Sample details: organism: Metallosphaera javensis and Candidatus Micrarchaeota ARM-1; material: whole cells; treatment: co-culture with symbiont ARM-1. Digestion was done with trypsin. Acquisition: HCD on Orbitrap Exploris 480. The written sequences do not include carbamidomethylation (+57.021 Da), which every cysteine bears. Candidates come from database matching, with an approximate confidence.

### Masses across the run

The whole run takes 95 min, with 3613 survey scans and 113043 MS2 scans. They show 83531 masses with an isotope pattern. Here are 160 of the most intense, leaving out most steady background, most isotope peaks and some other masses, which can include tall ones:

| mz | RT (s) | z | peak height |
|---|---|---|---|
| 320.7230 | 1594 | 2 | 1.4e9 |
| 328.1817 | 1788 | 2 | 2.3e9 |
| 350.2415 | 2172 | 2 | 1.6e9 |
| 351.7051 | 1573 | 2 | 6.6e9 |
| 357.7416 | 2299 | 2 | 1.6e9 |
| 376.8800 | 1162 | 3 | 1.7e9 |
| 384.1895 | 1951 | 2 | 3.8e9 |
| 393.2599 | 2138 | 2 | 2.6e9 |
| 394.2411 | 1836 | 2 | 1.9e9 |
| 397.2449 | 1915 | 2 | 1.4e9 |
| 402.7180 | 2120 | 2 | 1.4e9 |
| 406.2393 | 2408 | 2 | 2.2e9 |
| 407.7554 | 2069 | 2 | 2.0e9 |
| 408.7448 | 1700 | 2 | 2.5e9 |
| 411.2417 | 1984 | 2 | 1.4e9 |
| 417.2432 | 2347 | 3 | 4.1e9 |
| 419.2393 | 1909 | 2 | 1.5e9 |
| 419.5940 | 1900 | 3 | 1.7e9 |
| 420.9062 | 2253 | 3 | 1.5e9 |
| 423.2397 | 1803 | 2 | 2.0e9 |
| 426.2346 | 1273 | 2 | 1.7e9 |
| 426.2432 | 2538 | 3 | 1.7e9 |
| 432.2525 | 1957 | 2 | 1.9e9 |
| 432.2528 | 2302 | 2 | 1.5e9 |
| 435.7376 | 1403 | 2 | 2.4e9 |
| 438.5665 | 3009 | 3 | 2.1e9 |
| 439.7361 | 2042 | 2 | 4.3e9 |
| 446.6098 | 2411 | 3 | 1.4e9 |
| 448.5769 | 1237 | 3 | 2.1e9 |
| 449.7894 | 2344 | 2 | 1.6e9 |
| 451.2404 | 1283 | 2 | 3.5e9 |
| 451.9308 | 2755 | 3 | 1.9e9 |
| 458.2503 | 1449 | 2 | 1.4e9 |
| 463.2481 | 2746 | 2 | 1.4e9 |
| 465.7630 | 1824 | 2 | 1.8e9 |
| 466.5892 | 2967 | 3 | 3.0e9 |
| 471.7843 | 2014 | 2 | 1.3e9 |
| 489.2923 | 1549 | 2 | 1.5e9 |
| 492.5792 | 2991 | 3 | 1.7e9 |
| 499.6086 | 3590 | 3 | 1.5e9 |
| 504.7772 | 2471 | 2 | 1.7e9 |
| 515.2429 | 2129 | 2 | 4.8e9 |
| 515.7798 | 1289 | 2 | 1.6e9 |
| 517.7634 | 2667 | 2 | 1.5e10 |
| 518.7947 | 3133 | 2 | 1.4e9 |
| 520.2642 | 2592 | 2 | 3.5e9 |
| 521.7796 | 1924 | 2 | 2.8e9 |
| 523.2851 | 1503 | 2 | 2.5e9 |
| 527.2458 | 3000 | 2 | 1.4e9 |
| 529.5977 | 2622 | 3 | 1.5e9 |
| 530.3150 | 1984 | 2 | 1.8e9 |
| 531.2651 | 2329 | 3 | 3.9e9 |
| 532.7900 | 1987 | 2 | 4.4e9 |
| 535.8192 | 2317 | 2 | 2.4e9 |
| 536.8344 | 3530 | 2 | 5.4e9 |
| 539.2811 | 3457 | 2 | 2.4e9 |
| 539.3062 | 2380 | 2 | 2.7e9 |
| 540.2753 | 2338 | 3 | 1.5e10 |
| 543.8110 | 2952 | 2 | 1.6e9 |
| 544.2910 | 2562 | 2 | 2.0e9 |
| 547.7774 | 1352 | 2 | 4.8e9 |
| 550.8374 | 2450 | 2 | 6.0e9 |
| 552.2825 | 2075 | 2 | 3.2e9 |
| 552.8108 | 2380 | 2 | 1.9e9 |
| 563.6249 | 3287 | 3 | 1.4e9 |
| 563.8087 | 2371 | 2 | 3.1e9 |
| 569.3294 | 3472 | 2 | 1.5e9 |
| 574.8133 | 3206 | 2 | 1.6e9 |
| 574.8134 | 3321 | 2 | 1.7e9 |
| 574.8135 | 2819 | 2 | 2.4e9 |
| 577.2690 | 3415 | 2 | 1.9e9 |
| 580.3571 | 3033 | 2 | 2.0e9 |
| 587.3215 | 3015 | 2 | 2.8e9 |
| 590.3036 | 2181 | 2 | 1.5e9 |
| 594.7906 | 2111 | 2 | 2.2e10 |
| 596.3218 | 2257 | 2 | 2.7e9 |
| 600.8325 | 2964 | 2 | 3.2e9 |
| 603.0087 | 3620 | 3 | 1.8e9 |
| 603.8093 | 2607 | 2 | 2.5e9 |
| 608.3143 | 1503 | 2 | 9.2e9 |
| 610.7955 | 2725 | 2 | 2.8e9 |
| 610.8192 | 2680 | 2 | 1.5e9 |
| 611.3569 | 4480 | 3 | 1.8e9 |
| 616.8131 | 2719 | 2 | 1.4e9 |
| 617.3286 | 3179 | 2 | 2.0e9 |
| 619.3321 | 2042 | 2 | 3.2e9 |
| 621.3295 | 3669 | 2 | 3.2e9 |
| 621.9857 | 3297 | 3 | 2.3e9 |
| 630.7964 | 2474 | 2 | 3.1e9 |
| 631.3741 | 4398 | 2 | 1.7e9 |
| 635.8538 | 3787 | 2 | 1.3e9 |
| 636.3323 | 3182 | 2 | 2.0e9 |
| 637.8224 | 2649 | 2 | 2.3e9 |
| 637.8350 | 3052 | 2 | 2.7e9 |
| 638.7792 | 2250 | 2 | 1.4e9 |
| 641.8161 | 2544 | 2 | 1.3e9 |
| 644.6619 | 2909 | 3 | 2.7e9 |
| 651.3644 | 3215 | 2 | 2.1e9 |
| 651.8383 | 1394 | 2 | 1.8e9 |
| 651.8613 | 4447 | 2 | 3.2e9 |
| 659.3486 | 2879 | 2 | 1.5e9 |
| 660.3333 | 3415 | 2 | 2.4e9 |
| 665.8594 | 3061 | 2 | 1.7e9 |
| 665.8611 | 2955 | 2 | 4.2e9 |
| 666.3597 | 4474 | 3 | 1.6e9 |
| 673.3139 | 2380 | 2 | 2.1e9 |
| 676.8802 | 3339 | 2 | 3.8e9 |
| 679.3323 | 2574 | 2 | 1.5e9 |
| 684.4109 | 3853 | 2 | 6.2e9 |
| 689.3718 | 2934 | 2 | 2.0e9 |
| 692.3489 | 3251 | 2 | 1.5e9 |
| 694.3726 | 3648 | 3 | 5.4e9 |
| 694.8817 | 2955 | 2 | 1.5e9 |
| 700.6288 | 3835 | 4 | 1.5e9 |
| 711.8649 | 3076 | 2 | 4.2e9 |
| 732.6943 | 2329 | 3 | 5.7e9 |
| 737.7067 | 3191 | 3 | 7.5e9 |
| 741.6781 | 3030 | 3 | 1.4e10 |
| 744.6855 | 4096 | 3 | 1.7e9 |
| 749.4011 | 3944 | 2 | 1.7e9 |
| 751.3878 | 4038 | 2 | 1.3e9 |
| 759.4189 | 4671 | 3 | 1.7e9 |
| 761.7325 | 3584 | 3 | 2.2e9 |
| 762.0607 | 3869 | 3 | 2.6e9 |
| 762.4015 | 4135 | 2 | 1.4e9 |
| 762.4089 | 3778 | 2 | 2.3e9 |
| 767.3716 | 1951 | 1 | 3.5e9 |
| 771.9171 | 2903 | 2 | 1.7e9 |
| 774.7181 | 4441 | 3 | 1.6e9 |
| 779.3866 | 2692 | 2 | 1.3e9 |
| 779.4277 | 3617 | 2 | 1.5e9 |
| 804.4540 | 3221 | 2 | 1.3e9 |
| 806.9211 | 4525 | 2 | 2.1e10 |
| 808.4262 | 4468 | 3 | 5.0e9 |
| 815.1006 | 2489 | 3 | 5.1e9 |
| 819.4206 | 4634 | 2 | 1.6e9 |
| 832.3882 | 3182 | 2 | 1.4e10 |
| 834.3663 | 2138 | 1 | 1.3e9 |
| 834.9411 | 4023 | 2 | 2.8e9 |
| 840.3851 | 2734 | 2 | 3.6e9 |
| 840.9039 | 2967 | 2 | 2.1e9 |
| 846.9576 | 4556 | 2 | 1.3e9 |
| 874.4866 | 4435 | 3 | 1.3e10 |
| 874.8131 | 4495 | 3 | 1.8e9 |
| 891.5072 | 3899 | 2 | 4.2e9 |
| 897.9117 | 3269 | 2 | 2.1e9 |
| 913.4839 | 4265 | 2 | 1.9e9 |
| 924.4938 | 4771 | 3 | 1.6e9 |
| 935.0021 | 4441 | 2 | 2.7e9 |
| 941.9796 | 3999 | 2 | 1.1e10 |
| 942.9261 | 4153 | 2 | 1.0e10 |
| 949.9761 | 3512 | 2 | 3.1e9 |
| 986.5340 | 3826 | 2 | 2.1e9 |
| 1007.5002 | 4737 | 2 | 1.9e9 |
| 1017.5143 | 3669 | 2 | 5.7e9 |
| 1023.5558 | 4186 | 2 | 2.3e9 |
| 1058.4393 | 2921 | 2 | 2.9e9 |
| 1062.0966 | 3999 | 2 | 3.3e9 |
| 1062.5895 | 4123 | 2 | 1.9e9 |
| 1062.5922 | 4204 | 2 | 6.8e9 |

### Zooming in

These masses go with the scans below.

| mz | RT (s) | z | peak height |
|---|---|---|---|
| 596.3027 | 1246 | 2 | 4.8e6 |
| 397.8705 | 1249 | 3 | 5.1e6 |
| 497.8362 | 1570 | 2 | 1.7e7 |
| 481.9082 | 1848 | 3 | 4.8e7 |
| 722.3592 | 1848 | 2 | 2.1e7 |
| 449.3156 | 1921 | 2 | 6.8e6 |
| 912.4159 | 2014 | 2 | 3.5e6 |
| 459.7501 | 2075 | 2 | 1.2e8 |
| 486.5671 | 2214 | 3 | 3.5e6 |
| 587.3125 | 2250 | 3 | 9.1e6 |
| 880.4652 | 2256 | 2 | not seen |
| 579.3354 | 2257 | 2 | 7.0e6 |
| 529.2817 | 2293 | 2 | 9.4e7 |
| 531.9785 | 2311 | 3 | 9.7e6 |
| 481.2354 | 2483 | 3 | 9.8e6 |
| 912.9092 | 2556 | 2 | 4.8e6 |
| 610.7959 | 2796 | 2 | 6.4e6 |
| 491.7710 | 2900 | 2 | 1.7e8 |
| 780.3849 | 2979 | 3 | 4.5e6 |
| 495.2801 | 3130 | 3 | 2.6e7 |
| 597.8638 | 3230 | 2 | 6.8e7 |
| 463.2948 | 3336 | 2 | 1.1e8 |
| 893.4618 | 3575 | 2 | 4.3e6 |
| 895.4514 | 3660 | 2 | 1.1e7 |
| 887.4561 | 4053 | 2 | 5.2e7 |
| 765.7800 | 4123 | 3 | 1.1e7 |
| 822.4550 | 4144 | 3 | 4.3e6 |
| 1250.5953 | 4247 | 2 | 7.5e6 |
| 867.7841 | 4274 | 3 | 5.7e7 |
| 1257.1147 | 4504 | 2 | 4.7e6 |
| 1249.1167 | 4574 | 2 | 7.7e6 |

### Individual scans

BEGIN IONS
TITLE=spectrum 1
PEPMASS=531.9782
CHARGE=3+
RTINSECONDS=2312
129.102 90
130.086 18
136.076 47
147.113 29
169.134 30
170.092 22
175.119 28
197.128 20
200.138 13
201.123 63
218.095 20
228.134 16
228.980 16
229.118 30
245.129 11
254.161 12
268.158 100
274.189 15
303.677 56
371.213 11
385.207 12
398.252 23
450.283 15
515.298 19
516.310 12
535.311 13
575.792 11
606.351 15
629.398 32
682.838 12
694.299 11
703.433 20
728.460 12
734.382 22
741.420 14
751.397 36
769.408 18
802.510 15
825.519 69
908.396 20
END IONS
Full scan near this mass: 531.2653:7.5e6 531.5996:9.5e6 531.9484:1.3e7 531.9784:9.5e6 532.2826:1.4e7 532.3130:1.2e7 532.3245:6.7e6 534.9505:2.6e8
Match: RGALHAYPVLLEVR
Confidence: 99%
Peak identities: 268.158 is b5^2, 825.519 is y7, 201.123 is internal-EV-28, 303.677 is b6^2, 136.076 is immonium Y, 751.397 is b7-18, 629.398 is y5, 169.134 is internal-PV-28, 229.118 is internal-EV, 175.119 is y1, 398.252 is b4, 197.128 is internal-PV, 769.408 is b7, 606.351 is b6, 274.189 is y2, 741.420 is a7, 535.311 is b5, 385.207 is b7^2, 516.310 is y4, 728.460 is y6

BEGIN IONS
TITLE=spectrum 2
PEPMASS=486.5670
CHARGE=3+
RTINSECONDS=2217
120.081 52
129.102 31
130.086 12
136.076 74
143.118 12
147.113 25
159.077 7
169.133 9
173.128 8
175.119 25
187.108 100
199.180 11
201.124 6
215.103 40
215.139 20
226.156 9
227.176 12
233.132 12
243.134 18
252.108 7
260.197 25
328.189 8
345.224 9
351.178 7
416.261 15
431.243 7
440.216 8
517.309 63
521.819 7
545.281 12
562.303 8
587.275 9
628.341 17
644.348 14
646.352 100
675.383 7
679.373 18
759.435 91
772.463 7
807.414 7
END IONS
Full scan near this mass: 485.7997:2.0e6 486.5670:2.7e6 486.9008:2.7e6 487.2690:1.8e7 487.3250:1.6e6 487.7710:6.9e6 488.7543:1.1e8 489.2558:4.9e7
Match: M(ox)IENFYVNHFK
Confidence: 99%
Peak identities: 136.076 is immonium Y, 120.081 is immonium F, 129.102 is y1-18, 147.113 is y1, 644.348 is y5, 233.132 is a2, 130.086 is y1-17, 545.281 is y4, 440.216 is b4-64, 431.243 is y3, 807.414 is y6, 351.178 is internal-VNH

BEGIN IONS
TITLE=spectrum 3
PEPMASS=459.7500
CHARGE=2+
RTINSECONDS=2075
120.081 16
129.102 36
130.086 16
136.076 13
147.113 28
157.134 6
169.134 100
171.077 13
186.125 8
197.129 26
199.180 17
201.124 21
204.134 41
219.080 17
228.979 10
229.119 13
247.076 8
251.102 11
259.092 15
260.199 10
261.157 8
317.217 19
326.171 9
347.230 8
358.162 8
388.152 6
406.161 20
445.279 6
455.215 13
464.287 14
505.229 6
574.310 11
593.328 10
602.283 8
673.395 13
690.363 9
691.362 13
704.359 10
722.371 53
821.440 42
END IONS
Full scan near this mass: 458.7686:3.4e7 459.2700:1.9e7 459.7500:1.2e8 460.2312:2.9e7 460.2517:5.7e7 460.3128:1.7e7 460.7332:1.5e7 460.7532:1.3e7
Match: PVEEFLGK
Confidence: 99%
Peak identities: 169.134 is a2, 722.371 is y6, 821.440 is y7, 204.134 is y2, 129.102 is y1-18, 147.113 is y1, 197.129 is b2, 201.124 is internal-VE-28, 406.161 is internal-EEF, 317.217 is y3, 130.086 is y1-17, 120.081 is immonium F, 259.092 is internal-EE, 464.287 is y4, 229.119 is internal-VE, 455.215 is b4, 593.328 is y5, 704.359 is y6-18, 326.171 is b3, 358.162 is internal-VEE, 186.125 is y2-18, 602.283 is b5, 505.229 is internal-VEEF, 388.152 is internal-EEF-18

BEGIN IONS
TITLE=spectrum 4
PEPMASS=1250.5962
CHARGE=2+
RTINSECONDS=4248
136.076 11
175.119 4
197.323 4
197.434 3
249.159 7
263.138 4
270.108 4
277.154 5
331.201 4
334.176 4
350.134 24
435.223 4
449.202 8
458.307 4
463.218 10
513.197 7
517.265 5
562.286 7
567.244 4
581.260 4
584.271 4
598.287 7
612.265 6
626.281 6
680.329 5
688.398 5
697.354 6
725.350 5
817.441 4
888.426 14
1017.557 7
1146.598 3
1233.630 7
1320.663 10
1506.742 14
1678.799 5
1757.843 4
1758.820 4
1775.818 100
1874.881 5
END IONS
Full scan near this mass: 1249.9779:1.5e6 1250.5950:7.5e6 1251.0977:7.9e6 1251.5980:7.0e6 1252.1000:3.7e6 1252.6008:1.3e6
Match: LYGEYVPGDWSSESLETEAIVR
Confidence: 99%
Peak identities: 350.134 is internal-YGE, 1506.742 is y13, 888.426 is y16^2, 136.076 is immonium Y, 1320.663 is y12, 463.218 is b4, 449.202 is internal-GEYV, 513.197 is internal-YGEY, 1017.557 is y9, 598.287 is a5, 1233.630 is y11, 249.159 is a2, 626.281 is b5, 697.354 is a6, 277.154 is b2, 688.398 is y6, 1678.799 is y15, 725.350 is b6, 458.307 is y4, 1758.820 is y16-17, 175.119 is y1, 270.108 is internal-PGD, 263.138 is internal-YV, 817.441 is y7, 334.176 is b3, 1757.843 is y16-18, 435.223 is a4, 1146.598 is y10

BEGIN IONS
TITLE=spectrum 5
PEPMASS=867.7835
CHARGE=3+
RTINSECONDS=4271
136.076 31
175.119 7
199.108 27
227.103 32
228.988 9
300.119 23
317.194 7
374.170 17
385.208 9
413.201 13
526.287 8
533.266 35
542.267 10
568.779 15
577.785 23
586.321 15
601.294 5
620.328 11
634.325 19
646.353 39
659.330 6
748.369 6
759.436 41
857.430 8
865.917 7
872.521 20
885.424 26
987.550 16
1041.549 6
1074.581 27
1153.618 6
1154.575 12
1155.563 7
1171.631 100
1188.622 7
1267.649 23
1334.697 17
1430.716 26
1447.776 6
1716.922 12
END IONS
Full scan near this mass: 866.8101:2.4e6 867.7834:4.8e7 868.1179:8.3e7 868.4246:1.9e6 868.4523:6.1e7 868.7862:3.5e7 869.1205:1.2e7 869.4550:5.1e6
Match: PEFVQFHPTALYPSDILISEAAR
Confidence: 99%
Peak identities: 1171.631 is y11, 759.436 is y7, 646.353 is y6, 533.266 is y5, 227.103 is b2, 136.076 is immonium Y, 199.108 is a2, 1074.581 is y10, 885.424 is b7, 1430.716 is b12, 300.119 is internal-PSD, 577.785 is b10^2, 1267.649 is b11, 872.521 is y8, 634.325 is b11^2, 374.170 is b3, 1334.697 is y12, 987.550 is y9, 586.321 is y11^2, 568.779 is b10-18^2, 413.201 is internal-PSDI, 1716.922 is y16, 1154.575 is b10, 542.267 is b9^2, 857.430 is a7, 526.287 is internal-PSDIL, 317.194 is y3, 175.119 is y1, 748.369 is b6, 659.330 is y12-17^2, 1447.776 is y13, 1153.618 is y11-18, 601.294 is b5

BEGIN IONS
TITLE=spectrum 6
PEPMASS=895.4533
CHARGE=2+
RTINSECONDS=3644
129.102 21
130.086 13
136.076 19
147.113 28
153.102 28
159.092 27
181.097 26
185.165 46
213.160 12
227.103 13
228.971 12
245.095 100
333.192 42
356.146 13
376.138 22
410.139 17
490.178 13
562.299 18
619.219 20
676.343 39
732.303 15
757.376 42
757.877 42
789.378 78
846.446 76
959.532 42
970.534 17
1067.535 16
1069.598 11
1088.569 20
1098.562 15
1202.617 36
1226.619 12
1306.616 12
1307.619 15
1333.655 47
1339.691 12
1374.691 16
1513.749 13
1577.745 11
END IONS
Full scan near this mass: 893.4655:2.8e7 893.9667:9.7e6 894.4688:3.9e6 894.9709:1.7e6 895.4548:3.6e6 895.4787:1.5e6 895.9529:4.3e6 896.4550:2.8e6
Match: LVPM(ox)MNELGINTQWK
Confidence: 95%
Peak identities: 245.095 is internal-PM(ox), 789.378 is y13^2, 846.446 is y7, 1333.655 is y11, 185.165 is a2, 757.877 is y13-64^2+i, 333.192 is y2, 959.532 is y8, 757.376 is y13-64^2, 676.343 is y5, 1202.617 is y10, 147.113 is y1, 159.092 is immonium W, 376.138 is internal-PM(ox)M, 129.102 is y1-18, 1088.569 is y9, 619.219 is internal-PM(ox)MNE, 562.299 is y4, 732.303 is internal-PM(ox)MNEL, 490.178 is internal-PM(ox)MN, 130.086 is y1-17, 1513.749 is y13-64, 213.160 is b2, 1577.745 is y13

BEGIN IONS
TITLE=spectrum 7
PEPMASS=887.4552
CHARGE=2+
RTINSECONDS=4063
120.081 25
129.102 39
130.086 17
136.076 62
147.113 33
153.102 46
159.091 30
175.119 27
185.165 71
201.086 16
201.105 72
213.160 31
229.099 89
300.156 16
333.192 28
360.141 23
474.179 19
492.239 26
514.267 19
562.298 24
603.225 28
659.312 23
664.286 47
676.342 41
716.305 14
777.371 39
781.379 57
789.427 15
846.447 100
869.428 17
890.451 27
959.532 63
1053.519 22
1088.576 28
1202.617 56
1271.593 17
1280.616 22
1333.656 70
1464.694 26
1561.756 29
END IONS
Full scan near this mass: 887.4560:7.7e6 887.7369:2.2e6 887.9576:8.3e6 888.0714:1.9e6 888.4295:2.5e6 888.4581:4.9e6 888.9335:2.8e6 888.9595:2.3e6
Relative to scan 6, this peptide measures about 16.00 Da lighter. Recurring here: scan 6's y2, y4, y5, y7, y8, y9, y10 and y11. Moved by the same mass, divided by the ion's charge: that scan's y13 to 1561.756, y13^2 to 781.379.
Match: LVPMMNELGINTQWK
Confidence: 99%
Peak identities: 846.447 is y7, 229.099 is internal-PM, 201.105 is internal-PM-28, 185.165 is a2, 1333.656 is y11, 959.532 is y8, 781.379 is y13^2, 1202.617 is y10, 676.342 is y5, 129.102 is y1-18, 147.113 is y1, 213.160 is b2, 159.091 is immonium W, 1561.756 is y13, 603.225 is internal-PMMNE, 333.192 is y2, 1088.576 is y9, 1464.694 is y12, 562.298 is y4, 360.141 is internal-PMM, 659.312 is y5-17, 130.086 is y1-17, 300.156 is internal-ELG, 789.427 is y6

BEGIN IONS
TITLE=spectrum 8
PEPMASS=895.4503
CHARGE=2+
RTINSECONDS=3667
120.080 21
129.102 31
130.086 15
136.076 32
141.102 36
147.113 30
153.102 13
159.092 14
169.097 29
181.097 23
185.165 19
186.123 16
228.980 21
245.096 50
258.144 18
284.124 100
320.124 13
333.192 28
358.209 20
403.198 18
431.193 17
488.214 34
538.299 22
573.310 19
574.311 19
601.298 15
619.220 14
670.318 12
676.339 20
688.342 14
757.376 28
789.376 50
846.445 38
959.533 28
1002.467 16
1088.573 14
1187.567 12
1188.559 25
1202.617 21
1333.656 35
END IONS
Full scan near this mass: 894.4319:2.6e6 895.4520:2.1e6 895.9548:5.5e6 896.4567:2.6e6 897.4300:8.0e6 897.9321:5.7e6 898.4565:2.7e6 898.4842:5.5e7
The same precursor as scan 6 and at about the same time. The peaks in common include that scan's y2, y5, y7, y8, y9, y10, y11 and y13^2.
Match: LVPM(ox)MNELGINTQWK
Confidence: 95%
Peak identities: 789.376 is y13^2, 846.445 is y7, 1333.656 is y11, 488.214 is internal-MNEL, 129.102 is y1-18, 147.113 is y1, 959.533 is y8, 757.376 is y13-64^2, 333.192 is y2, 1202.617 is y10, 676.339 is y5, 185.165 is a2, 130.086 is y1-17, 1088.573 is y9, 159.092 is immonium W, 619.220 is internal-PM(ox)MNE

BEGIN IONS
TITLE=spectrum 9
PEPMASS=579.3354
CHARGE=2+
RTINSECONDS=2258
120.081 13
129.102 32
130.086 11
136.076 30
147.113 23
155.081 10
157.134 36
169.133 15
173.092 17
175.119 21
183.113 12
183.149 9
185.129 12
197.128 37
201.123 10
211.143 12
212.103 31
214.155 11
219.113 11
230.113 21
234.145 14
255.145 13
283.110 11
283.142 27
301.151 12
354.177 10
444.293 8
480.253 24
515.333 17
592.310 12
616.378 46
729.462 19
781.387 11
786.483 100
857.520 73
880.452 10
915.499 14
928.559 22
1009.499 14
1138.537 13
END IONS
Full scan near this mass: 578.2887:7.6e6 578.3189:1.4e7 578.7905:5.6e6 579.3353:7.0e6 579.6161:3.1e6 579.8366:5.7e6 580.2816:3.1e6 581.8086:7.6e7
Match: GATAAGLTAAVVR
Confidence: 99%
Peak identities: 786.483 is y8, 857.520 is y9, 616.378 is y6, 212.103 is b3-18, 283.142 is b4-18, 928.559 is y10, 230.113 is b3, 175.119 is y1, 729.462 is y7, 173.092 is internal-AT, 515.333 is y5, 301.151 is b4, 155.081 is internal-AT-18, 354.177 is b5-18, 444.293 is y4
Further peaks fit a co-eluting peptide: ALEADVEEVEYREGK (3+), giving 147.113 is y1, 185.129 is b2, 781.387 is y6, 880.452 is y7, 1009.499 is y8, 1138.537 is y9

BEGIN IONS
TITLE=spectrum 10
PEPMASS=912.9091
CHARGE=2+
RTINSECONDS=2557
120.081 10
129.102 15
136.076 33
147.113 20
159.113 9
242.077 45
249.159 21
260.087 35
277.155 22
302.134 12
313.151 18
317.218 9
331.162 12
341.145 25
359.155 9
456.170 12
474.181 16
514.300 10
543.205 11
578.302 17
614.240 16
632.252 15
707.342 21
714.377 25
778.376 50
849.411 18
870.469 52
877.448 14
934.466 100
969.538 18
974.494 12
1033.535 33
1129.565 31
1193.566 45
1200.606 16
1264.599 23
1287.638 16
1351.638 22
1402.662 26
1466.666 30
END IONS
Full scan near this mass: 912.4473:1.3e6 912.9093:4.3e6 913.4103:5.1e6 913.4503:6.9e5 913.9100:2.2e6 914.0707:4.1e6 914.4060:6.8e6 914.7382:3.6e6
Match: N(deam)GSVDSACVGVAENM(ox)GIK
Confidence: 99%
Peak identities: 934.466 is y9, 870.469 is y9-64, 778.376 is y7, 242.077 is b3-18, 1193.566 is y11, 260.087 is b3, 1033.535 is y10, 1129.565 is y11-64, 1466.666 is y14, 1402.662 is y14-64, 341.145 is b4-18, 714.377 is y7-64, 1264.599 is y12, 1351.638 is y13, 707.342 is y6, 147.113 is y1, 969.538 is y10-64, 578.302 is y5, 1287.638 is y13-64, 474.181 is b5, 1200.606 is y12-64, 614.240 is b7-18, 632.252 is b7, 129.102 is y1-18, 877.448 is y8, 302.134 is internal-SVD, 331.162 is a4, 456.170 is b5-18, 543.205 is b6-18, 514.300 is y5-64, 317.218 is y3, 359.155 is b4

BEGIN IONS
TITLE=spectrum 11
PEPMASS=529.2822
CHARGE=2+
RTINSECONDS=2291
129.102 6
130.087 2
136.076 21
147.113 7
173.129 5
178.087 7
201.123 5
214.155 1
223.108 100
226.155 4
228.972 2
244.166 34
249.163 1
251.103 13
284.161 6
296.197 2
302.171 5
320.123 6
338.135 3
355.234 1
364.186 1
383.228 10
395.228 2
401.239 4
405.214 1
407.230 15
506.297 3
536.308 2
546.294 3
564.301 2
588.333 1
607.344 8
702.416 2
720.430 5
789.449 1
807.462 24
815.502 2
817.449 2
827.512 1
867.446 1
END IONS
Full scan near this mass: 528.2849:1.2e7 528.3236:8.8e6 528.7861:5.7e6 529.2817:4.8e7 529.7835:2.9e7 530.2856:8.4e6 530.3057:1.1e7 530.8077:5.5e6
Match: SYSLTVYPK
Confidence: 99%
Peak identities: 223.108 is a2, 244.166 is y2, 807.462 is y7, 136.076 is immonium Y, 407.230 is y3, 251.103 is b2, 607.344 is y5, 147.113 is y1, 320.123 is b3-18, 284.161 is internal-SLT-18, 129.102 is y1-18, 173.129 is internal-SL-28, 302.171 is internal-SLT, 201.123 is internal-SL, 720.430 is y6, 226.155 is y2-18, 401.239 is internal-SLTV, 338.135 is b3, 506.297 is y4, 130.087 is y1-17, 395.228 is y7-18^2, 702.416 is y6-18, 789.449 is y7-18, 364.186 is internal-YSL

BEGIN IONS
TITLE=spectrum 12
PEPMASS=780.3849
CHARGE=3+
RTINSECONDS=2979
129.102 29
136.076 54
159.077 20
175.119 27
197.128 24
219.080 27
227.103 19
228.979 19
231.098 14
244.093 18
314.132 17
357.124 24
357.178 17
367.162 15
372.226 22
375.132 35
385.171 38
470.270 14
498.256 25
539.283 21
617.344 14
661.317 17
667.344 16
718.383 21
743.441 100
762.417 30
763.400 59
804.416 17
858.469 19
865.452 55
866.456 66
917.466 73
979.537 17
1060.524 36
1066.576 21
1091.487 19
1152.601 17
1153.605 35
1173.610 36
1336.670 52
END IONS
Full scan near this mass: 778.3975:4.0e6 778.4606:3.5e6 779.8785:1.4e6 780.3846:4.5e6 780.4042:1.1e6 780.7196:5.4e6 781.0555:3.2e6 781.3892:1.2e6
Match: MSSSIPESAIYLSDDPK(me)TVER
Confidence: 30%
Alternative assignments: MSSSIPESAIYLSDDPKTVE(me)R (confidence 10%)
Peak identities for the first candidate: 743.441 is y6, 917.466 is y16^2, 136.076 is immonium Y, 1336.670 is y11, 385.171 is internal-PESA, 1060.524 is y9, 1173.610 is y10, 375.132 is b4-18, 175.119 is y1, 219.080 is b2, 498.256 is internal-PESAI, 372.226 is y6^2, 159.077 is internal-SA, 227.103 is internal-PE, 858.469 is y7, 804.416 is y14^2, 314.132 is internal-PES, 661.317 is internal-PESAIY

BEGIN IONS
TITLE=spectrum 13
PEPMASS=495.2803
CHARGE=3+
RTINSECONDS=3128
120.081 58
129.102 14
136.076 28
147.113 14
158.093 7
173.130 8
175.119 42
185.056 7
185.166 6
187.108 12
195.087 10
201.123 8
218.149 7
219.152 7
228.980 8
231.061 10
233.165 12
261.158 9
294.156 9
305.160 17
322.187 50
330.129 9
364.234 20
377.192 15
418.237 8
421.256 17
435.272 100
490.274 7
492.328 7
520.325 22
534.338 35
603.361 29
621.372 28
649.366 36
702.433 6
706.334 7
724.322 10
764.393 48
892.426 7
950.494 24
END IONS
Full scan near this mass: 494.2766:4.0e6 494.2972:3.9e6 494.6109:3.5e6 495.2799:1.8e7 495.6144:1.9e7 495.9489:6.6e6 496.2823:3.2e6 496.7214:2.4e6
Match: IIHGVTVDDVIFR
Confidence: 99%
Peak identities: 435.272 is y3, 120.081 is immonium F, 322.187 is y2, 764.393 is y6, 175.119 is y1, 649.366 is y5, 534.338 is y4, 603.361 is b6-18, 621.372 is b6, 950.494 is b9, 520.325 is b5, 364.234 is b3, 421.256 is b4, 305.160 is y2-17, 233.165 is internal-IF-28, 195.087 is internal-HG, 231.061 is internal-DD, 330.129 is internal-VDD, 294.156 is internal-HGV, 261.158 is internal-IF, 201.123 is internal-VT, 418.237 is b8^2, 173.130 is internal-VT-28, 492.328 is a5, 158.093 is y1-17, 702.433 is b7-18

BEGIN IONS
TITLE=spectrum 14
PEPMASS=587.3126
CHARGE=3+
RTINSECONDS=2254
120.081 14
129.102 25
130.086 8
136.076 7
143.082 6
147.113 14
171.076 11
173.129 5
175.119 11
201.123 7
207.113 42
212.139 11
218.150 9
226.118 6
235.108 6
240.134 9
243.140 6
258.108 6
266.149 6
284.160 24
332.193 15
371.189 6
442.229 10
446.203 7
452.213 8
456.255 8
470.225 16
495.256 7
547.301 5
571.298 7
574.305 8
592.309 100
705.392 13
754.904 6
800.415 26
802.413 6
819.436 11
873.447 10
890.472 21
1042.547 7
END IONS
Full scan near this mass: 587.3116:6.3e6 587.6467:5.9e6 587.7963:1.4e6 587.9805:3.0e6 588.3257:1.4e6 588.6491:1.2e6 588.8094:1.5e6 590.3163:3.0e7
Match: SFQELINKPEVQEAK
Confidence: 90%
Peak identities: 207.113 is a2, 800.415 is y7, 129.102 is y1-18, 120.081 is immonium F, 147.113 is y1, 218.150 is y2, 130.086 is y1-17, 201.123 is y2-17, 1042.547 is y9, 235.108 is b2, 754.904 is y13-17^2

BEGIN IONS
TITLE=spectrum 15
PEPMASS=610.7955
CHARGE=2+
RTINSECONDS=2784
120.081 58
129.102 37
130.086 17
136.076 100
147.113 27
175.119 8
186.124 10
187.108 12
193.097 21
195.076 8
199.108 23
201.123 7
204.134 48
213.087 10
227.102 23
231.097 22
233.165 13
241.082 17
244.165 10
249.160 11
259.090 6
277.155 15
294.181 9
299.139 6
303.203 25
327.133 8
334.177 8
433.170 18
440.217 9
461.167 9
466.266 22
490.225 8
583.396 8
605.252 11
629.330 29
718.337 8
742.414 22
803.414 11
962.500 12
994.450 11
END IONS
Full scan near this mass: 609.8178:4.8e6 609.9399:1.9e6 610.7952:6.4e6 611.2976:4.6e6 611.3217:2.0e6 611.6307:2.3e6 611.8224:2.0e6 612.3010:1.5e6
Match: no peptide assigned

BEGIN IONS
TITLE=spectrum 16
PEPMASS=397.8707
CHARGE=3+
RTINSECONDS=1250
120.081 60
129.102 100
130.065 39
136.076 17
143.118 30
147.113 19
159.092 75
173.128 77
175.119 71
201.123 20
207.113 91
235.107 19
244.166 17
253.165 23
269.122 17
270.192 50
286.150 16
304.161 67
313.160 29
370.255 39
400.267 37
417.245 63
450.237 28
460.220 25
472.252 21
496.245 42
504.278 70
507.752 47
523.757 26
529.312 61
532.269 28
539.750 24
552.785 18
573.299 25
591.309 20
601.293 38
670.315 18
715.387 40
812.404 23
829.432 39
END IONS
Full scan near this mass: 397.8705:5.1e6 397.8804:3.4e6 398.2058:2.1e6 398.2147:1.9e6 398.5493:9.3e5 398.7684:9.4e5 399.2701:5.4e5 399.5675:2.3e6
Match: SLRN(deam)ESSLER
Confidence: 99%
Peak identities: 173.128 is a2, 175.119 is y1, 504.278 is y4, 304.161 is y2, 417.245 is y3, 496.245 is y8^2, 601.293 is b5, 573.299 is y5-18, 472.252 is b4, 591.309 is y5, 201.123 is b2, 670.315 is b6-18, 552.785 is y9^2, 286.150 is y2-18

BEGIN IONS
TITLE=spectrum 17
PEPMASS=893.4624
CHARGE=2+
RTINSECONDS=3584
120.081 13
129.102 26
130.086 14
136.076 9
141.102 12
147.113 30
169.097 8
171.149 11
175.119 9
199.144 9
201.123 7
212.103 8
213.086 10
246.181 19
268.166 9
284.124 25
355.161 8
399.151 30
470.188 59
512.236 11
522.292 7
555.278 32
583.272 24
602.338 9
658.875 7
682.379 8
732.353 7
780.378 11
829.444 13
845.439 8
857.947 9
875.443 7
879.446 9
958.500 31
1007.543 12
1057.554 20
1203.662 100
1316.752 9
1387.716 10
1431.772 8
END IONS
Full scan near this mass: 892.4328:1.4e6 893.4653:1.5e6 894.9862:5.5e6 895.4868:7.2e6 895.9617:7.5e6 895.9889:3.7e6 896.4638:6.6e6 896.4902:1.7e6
Match: APDADIPVKVEEFEVK
Confidence: 90%
Peak identities: 1203.662 is y10, 470.188 is b5, 555.278 is a6, 399.151 is internal-PDAD, 147.113 is y1, 129.102 is y1-18, 284.124 is b3, 583.272 is b6, 246.181 is y2, 130.086 is y1-17, 120.081 is immonium F, 141.102 is a2, 1007.543 is y8, 780.378 is y6, 512.236 is internal-PDADI, 213.086 is internal-PD, 1316.752 is y11, 602.338 is y10^2, 879.446 is y7, 857.947 is y15^2, 355.161 is b4, 169.097 is b2, 1431.772 is y12, 682.379 is internal-PVKVEE, 522.292 is y4, 658.875 is y11^2

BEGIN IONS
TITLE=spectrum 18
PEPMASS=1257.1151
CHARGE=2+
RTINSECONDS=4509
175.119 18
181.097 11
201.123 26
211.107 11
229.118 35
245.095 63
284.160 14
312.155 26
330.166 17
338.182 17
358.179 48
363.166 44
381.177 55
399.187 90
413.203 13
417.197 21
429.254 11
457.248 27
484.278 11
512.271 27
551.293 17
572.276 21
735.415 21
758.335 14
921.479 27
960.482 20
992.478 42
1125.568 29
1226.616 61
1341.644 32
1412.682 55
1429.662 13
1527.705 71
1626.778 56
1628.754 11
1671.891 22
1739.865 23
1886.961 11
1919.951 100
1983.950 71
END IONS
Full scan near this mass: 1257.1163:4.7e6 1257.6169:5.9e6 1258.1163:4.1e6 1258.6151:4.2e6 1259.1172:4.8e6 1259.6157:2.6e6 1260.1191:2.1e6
Match: EVTSIPM(ox)IVDADTGFGEAINVYR
Confidence: 99%
Peak identities: 1919.951 is y18-64, 399.187 is b4-18, 1527.705 is y14, 1983.950 is y18, 245.095 is internal-PM(ox), 1226.616 is y11, 1626.778 is y15, 1412.682 is y13, 358.179 is internal-IPM(ox), 363.166 is internal-TGFG, 992.478 is y18^2, 229.118 is b2, 1341.644 is y12, 1125.568 is y10, 512.271 is b5-18, 921.479 is y8, 457.248 is internal-PM(ox)IV, 201.123 is a2, 312.155 is b3-18, 1739.865 is y16, 417.197 is b4, 572.276 is internal-PM(ox)IVD, 735.415 is y6, 960.482 is y18-64^2, 175.119 is y1, 330.166 is b3, 338.182 is y2, 551.293 is y4, 211.107 is b2-18

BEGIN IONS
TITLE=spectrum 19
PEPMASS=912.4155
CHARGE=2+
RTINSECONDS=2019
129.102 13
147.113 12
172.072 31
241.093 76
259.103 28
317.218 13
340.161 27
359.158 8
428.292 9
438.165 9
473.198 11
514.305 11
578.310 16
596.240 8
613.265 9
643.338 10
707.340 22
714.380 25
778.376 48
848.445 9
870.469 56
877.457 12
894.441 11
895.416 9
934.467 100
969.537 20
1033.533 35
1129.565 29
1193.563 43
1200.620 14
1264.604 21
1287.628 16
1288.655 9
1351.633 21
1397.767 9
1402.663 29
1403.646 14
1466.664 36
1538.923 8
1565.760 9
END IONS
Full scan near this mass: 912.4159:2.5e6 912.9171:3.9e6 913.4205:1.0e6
Against scan 10, this peptide measures about 0.99 Da lighter. The peaks in common include that scan's y6, y7, y9, y10, y11, y12, y13 and y14. Shifted by that mass: that scan's b3 to 259.103, b5 to 473.198.
Match: NGSVDSACVGVAENM(ox)GIK
Confidence: 99%
Peak identities: 934.467 is y9, 241.093 is b3-18, 870.469 is y9-64, 778.376 is y7, 1193.563 is y11, 1466.664 is y14, 1033.533 is y10, 172.072 is b2, 1402.663 is y14-64, 1129.565 is y11-64, 259.103 is b3, 340.161 is b4-18, 714.380 is y7-64, 707.340 is y6, 1351.633 is y13, 1264.604 is y12, 969.537 is y10-64, 1287.628 is y13-64, 129.102 is y1-18, 317.218 is y3, 147.113 is y1, 473.198 is b5, 643.338 is y6-64, 359.158 is internal-GSVD

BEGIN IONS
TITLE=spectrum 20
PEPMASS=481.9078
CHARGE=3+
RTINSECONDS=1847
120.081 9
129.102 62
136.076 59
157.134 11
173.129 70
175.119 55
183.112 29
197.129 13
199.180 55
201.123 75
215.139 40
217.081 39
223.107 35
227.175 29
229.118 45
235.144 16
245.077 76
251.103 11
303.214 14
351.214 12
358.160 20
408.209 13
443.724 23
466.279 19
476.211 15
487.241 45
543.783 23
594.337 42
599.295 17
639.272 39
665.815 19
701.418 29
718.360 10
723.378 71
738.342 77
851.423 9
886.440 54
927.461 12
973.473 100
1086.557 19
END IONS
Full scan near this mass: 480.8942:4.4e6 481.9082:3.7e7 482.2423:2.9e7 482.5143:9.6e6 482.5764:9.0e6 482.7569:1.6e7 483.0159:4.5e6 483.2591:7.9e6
Match: LDELSYEQYKR
Confidence: 99%
Peak identities: 973.473 is y7, 245.077 is internal-DE, 201.123 is a2, 723.378 is y5, 136.076 is immonium Y, 175.119 is y1, 886.440 is y6, 487.241 is y7^2, 229.118 is b2, 594.337 is y4, 217.081 is internal-DE-28, 223.107 is internal-SY-28, 443.724 is y6^2, 543.783 is y8^2, 358.160 is b3, 466.279 is y3, 665.815 is y10^2, 1086.557 is y8, 599.295 is y9-18^2, 303.214 is y2, 251.103 is internal-SY

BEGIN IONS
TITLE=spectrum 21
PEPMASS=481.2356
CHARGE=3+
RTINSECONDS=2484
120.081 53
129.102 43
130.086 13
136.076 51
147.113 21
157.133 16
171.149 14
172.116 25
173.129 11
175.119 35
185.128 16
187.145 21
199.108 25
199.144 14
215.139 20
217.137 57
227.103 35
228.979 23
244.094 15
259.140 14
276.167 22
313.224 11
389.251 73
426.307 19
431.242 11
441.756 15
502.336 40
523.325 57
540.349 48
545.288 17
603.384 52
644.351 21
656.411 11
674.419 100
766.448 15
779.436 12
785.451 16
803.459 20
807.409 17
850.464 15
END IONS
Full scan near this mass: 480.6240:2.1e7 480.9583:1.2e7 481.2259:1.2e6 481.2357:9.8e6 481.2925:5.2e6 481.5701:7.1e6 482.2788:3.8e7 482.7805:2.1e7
Against scan 2, the neutral mass is about 15.99 Da lighter. Recurring here: scan 2's y1, y3, y4, y5 and y6.
Match: MIENFYVNHFK
Confidence: 99%
Peak identities: 217.137 is a2, 120.081 is immonium F, 136.076 is immonium Y, 129.102 is y1-18, 147.113 is y1, 644.351 is y5, 545.288 is y4, 807.409 is y6, 130.086 is y1-17, 431.242 is y3

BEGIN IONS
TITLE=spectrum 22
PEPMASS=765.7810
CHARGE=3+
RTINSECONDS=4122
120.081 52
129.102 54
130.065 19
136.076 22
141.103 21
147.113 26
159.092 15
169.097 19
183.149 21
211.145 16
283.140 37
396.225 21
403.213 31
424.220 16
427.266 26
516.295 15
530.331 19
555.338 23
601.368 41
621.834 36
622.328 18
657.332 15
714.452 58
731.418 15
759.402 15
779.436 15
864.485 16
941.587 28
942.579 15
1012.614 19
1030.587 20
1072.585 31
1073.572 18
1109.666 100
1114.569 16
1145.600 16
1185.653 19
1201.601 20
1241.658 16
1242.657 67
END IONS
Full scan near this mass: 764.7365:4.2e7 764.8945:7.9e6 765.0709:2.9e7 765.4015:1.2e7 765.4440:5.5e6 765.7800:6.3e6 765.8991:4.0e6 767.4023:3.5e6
Match: GQKLPIFSGSGLPANILAAQIAK at M+1
Confidence: 90%
Peak identities: 1109.666 is y11, 714.452 is y7, 129.102 is y1-18, 120.081 is immonium F, 601.368 is y6, 283.140 is internal-PAN, 1072.585 is b11, 941.587 is y9, 147.113 is y1, 427.266 is b4, 555.338 is y11^2, 183.149 is internal-LP-28, 141.103 is internal-PA-28, 396.225 is internal-LPAN, 1030.587 is b21-17^2, 1185.653 is b12, 530.331 is y5, 1012.614 is y10, 169.097 is internal-PA, 211.145 is internal-LP

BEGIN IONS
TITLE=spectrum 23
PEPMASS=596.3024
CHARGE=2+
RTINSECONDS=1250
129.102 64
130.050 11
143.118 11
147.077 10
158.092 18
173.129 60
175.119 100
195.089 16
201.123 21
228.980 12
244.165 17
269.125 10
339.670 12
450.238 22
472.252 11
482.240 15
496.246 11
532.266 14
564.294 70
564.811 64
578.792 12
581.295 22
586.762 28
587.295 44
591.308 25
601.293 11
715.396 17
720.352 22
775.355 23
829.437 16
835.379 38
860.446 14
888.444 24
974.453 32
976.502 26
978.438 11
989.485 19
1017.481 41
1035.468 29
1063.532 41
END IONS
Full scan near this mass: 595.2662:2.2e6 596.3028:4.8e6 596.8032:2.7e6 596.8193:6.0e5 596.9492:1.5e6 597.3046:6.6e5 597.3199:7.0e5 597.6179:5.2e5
The same neutral mass as scan 16, in a different charge state and at about the same time. Shared peaks include that scan's b2, b4, b5, y1, y5 and y8^2.
Match: SLRN(deam)ESSLER
Confidence: 99%
Peak identities: 175.119 is y1, 173.129 is a2, 587.295 is precursor-18^2, 1017.481 is b9, 835.379 is y7, 974.453 is y8-17, 591.308 is y5, 888.444 is b8, 775.355 is b7, 720.352 is y6, 201.123 is b2, 989.485 is a9, 158.092 is y1-17, 860.446 is a8, 472.252 is b4, 496.246 is y8^2, 601.293 is b5

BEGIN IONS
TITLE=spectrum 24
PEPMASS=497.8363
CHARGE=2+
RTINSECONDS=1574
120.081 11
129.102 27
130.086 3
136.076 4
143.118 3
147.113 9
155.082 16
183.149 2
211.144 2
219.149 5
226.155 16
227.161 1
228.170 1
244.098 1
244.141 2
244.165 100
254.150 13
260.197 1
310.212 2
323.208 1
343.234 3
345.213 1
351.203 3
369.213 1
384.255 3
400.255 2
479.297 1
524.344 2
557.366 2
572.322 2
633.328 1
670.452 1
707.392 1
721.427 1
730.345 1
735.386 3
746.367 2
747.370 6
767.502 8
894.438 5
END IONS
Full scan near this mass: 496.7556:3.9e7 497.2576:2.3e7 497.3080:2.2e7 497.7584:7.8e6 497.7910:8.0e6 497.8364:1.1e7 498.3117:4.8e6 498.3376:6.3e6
Match: VKPLVITPK
Confidence: 90%
Peak identities: 244.165 is y2, 129.102 is y1-18, 226.155 is y2-18, 147.113 is y1, 767.502 is y7, 130.086 is y1-17, 384.255 is y7^2, 211.144 is b2-17, 310.212 is internal-PLV, 524.344 is internal-PLVIT, 557.366 is y5, 345.213 is y3, 228.170 is b2, 670.452 is y6

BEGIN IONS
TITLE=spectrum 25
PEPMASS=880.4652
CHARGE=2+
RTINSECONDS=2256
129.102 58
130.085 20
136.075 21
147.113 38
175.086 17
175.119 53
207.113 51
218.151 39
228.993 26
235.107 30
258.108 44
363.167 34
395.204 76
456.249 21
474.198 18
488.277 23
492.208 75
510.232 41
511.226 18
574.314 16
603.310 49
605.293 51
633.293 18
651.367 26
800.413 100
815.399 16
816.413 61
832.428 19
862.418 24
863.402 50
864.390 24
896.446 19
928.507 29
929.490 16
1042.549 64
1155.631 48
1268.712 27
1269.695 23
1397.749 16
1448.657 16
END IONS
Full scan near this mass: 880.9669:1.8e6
Same neutral mass as scan 14, at another charge and at about the same time. The peaks in common include that scan's b2, y1, y2, y7 and y9.
Match: SFQELINKPEVQEAK
Confidence: 99%
Peak identities: 800.413 is y7, 492.208 is b4, 1042.549 is y9, 129.102 is y1-18, 207.113 is a2, 605.293 is b5, 1155.631 is y10, 258.108 is internal-QE, 218.151 is y2, 147.113 is y1, 363.167 is b3, 235.107 is b2, 928.507 is y8, 1268.712 is y11, 456.249 is y8-17^2, 130.085 is y1-17, 832.428 is b7, 474.198 is b4-18, 574.314 is y5, 1397.749 is y12, 815.399 is b7-17

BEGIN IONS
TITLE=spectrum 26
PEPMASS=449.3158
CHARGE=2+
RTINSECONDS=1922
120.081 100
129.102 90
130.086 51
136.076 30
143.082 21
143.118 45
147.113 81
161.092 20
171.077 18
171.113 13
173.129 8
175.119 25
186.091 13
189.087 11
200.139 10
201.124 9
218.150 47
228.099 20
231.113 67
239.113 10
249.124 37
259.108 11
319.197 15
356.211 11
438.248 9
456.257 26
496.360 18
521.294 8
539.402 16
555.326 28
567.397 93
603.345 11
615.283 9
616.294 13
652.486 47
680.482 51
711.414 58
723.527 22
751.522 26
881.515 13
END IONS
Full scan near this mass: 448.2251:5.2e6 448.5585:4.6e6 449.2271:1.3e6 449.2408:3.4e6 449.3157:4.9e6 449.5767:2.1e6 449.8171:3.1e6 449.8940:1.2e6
Match: RLLLAIAK
Confidence: 80%
Peak identities: 567.397 is b5, 129.102 is y1-18, 147.113 is y1, 130.086 is y1-17, 680.482 is b6, 218.150 is y2, 652.486 is a6, 751.522 is b7, 723.527 is a7, 496.360 is b4, 539.402 is a5, 200.139 is y2-18, 201.124 is y2-17

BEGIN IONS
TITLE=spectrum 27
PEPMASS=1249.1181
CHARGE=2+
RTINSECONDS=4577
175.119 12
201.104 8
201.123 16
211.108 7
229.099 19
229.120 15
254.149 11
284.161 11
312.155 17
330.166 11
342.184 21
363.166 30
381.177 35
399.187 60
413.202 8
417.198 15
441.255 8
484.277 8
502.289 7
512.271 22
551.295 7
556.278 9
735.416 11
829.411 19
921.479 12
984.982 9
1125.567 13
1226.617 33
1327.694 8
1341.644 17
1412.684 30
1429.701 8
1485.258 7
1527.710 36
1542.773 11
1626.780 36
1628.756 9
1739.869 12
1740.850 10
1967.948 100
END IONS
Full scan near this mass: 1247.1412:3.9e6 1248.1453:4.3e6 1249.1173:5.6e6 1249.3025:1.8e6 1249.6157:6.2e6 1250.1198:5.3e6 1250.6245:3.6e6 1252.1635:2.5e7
Against scan 18, this peptide measures about 15.99 Da lighter. The peaks in common include scan 18's y8, y10, y11, y12, y13, y14, y15 and y16. Moved by the same mass: scan 18's y18 to 1967.948.
Match: EVTSIPMIVDADTGFGEAINVYR
Confidence: 99%
Peak identities: 1967.948 is y18, 399.187 is b4-18, 1527.710 is y14, 1626.780 is y15, 1226.617 is y11, 363.166 is internal-TGFG, 1412.684 is y13, 512.271 is b5-18, 342.184 is internal-IPM, 229.099 is internal-PM, 312.155 is b3-18, 1341.644 is y12, 201.123 is a2, 229.120 is b2, 417.198 is b4, 1125.567 is y10, 1739.869 is y16, 175.119 is y1, 921.479 is y8, 330.166 is b3, 735.416 is y6, 556.278 is internal-PMIVD, 441.255 is internal-PMIV, 1429.701 is b14, 201.104 is internal-PM-28, 211.108 is b2-18, 551.295 is y4

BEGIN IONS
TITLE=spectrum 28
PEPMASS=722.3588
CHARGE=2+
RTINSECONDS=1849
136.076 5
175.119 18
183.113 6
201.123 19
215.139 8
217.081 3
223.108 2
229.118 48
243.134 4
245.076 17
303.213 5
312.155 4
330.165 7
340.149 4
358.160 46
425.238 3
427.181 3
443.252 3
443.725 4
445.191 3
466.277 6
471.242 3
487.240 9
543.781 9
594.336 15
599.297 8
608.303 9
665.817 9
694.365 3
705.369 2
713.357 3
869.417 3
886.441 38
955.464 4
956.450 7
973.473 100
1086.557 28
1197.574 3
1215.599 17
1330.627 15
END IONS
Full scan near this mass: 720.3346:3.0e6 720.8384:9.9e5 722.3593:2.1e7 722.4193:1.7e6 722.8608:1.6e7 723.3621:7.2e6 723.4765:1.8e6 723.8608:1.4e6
The same neutral mass as scan 20, at another charge and at about the same time. Shared peaks include that scan's y4, y6, y6^2, y7, y7^2, y8, y8^2 and y10^2.
Match: LDELSYEQYKR
Confidence: 99%
Peak identities: 973.473 is y7, 229.118 is b2, 358.160 is b3, 886.441 is y6, 1086.557 is y8, 201.123 is a2, 175.119 is y1, 245.076 is internal-DE, 1215.599 is y9, 1330.627 is y10, 594.336 is y4, 487.240 is y7^2, 543.781 is y8^2, 608.303 is y9^2, 665.817 is y10^2, 599.297 is y9-18^2, 215.139 is internal-EL-28, 330.165 is a3, 956.450 is y7-17, 466.277 is y3, 136.076 is immonium Y, 303.213 is y2, 955.464 is y7-18, 243.134 is internal-EL, 340.149 is b3-18, 443.725 is y6^2, 217.081 is internal-DE-28, 471.242 is b4, 713.357 is precursor-18^2, 443.252 is a4, 445.191 is internal-DELS, 869.417 is y6-17, 705.369 is y5-18

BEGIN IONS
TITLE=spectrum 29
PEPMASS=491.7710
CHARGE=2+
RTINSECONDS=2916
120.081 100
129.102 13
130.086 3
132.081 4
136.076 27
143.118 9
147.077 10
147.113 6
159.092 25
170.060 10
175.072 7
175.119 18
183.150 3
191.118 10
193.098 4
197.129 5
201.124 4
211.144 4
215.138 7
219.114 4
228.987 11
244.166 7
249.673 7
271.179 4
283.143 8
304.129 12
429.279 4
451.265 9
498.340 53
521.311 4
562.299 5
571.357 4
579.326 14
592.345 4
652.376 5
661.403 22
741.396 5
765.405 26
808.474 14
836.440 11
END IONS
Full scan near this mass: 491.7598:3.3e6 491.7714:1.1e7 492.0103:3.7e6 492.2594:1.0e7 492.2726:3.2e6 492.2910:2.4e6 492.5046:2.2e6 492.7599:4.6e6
Match: SSFYPILR
Confidence: 98%
Peak identities: 120.081 is immonium F, 498.340 is y4, 136.076 is immonium Y, 661.403 is y5, 175.119 is y1, 808.474 is y6, 304.129 is b3-18, 147.077 is a2, 249.673 is y4^2, 175.072 is b2, 211.144 is internal-PI, 271.179 is y2-17, 183.150 is internal-PI-28

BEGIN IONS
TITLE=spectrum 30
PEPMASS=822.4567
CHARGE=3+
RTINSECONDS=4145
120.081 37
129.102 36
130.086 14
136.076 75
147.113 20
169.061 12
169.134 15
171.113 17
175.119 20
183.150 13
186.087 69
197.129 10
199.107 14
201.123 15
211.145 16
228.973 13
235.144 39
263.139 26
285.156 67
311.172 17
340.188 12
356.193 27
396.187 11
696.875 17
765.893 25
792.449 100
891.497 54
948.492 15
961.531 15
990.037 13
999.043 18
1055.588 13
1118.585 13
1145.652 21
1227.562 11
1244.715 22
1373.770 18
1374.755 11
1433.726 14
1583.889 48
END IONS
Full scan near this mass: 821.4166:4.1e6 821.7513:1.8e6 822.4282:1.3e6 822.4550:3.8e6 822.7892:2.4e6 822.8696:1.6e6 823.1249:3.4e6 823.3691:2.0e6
Match: ANVALGGTPTPLEVDDALK(me)ETVLK
Confidence: 15%
Alternative assignments: ANVALGGTPTPLEVD(me)DALKETVLK (confidence 10%); ANVALGGTPTPLEVDD(me)ALKETVLK (confidence 10%)
Peak identities for the first candidate: 792.449 is y14^2, 186.087 is b2, 285.156 is b3, 891.497 is y16^2, 1583.889 is y14, 129.102 is y1-18, 356.193 is b4, 1244.715 is y11, 1145.652 is y10, 147.113 is y1, 999.043 is y19^2, 171.113 is internal-VA, 211.145 is internal-PL, 961.531 is y18-18^2, 201.123 is internal-TV, 130.086 is y1-17, 199.107 is internal-TP, 183.150 is internal-PL-28, 990.037 is y19-18^2, 1055.588 is y20^2, 169.061 is b2-17, 340.188 is internal-PLE

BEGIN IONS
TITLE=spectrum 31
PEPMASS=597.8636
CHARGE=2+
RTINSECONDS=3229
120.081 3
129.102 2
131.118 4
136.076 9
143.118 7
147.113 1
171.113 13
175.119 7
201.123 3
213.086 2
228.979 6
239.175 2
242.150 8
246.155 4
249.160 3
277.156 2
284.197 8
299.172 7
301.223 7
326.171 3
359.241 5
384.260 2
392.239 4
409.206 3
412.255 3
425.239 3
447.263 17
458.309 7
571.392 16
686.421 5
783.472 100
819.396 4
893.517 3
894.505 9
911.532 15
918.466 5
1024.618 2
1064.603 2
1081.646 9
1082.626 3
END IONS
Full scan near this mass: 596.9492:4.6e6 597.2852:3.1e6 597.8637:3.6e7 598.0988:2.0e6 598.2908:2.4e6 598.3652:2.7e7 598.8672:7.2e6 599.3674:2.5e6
Match: IGIQPDIVIAR
Confidence: 99%
Peak identities: 783.472 is y7, 447.263 is y8-18^2, 571.392 is y5, 911.532 is y8, 171.113 is b2, 1081.646 is y10, 894.505 is y8-17, 284.197 is b3, 242.150 is internal-IQ, 143.118 is a2, 175.119 is y1, 299.172 is internal-GIQ, 458.309 is y4, 359.241 is y3, 686.421 is y6, 392.239 is y7^2, 246.155 is y2, 425.239 is internal-PDIV, 412.255 is b4, 893.517 is y8-18, 326.171 is internal-PDI, 1064.603 is y10-17, 213.086 is internal-PD, 1024.618 is y9, 384.260 is a4

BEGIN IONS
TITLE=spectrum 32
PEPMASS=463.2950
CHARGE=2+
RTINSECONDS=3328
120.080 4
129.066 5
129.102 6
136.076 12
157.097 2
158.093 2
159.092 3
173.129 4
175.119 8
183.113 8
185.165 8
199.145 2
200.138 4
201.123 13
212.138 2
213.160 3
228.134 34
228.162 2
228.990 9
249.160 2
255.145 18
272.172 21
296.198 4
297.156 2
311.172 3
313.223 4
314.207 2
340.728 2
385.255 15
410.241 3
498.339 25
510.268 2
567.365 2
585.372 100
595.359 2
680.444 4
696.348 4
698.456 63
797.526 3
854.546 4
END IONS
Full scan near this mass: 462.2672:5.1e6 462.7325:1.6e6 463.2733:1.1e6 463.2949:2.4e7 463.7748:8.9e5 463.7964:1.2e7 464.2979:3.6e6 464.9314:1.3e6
Match: no reliable match

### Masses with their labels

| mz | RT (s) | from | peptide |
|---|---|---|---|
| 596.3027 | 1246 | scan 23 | SLRN(deam)ESSLER |
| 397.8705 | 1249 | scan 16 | SLRN(deam)ESSLER |
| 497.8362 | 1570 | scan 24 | VKPLVITPK |
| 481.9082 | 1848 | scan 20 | LDELSYEQYKR |
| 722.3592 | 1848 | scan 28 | LDELSYEQYKR |
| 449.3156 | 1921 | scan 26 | RLLLAIAK (uncertain) |
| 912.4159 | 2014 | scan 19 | NGSVDSACVGVAENM(ox)GIK |
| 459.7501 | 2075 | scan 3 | PVEEFLGK |
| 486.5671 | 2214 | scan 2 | M(ox)IENFYVNHFK |
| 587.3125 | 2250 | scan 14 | SFQELINKPEVQEAK |
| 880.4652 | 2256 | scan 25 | SFQELINKPEVQEAK |
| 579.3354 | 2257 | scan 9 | GATAAGLTAAVVR |
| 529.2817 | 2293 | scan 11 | SYSLTVYPK |
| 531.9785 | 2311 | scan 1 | RGALHAYPVLLEVR |
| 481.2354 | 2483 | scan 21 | MIENFYVNHFK |
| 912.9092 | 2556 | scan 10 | N(deam)GSVDSACVGVAENM(ox)GIK |
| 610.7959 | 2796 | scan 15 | unlabelled |
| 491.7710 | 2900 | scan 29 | SSFYPILR |
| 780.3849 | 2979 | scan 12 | MSSSIPESAIYLSDDPK(me)TVER (only a guess) |
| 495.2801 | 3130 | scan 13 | IIHGVTVDDVIFR |
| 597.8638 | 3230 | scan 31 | IGIQPDIVIAR |
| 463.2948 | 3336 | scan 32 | unlabelled |
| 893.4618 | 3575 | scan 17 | APDADIPVKVEEFEVK |
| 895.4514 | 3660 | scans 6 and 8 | LVPM(ox)MNELGINTQWK |
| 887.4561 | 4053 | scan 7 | LVPMMNELGINTQWK |
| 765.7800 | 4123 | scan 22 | GQKLPIFSGSGLPANILAAQIAK at M+1 |
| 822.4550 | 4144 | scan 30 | ANVALGGTPTPLEVDDALK(me)ETVLK (only a guess) |
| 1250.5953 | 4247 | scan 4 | LYGEYVPGDWSSESLETEAIVR |
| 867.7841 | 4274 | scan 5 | PEFVQFHPTALYPSDILISEAAR |
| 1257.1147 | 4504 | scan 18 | EVTSIPM(ox)IVDADTGFGEAINVYR |
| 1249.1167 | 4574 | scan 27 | EVTSIPMIVDADTGFGEAINVYR |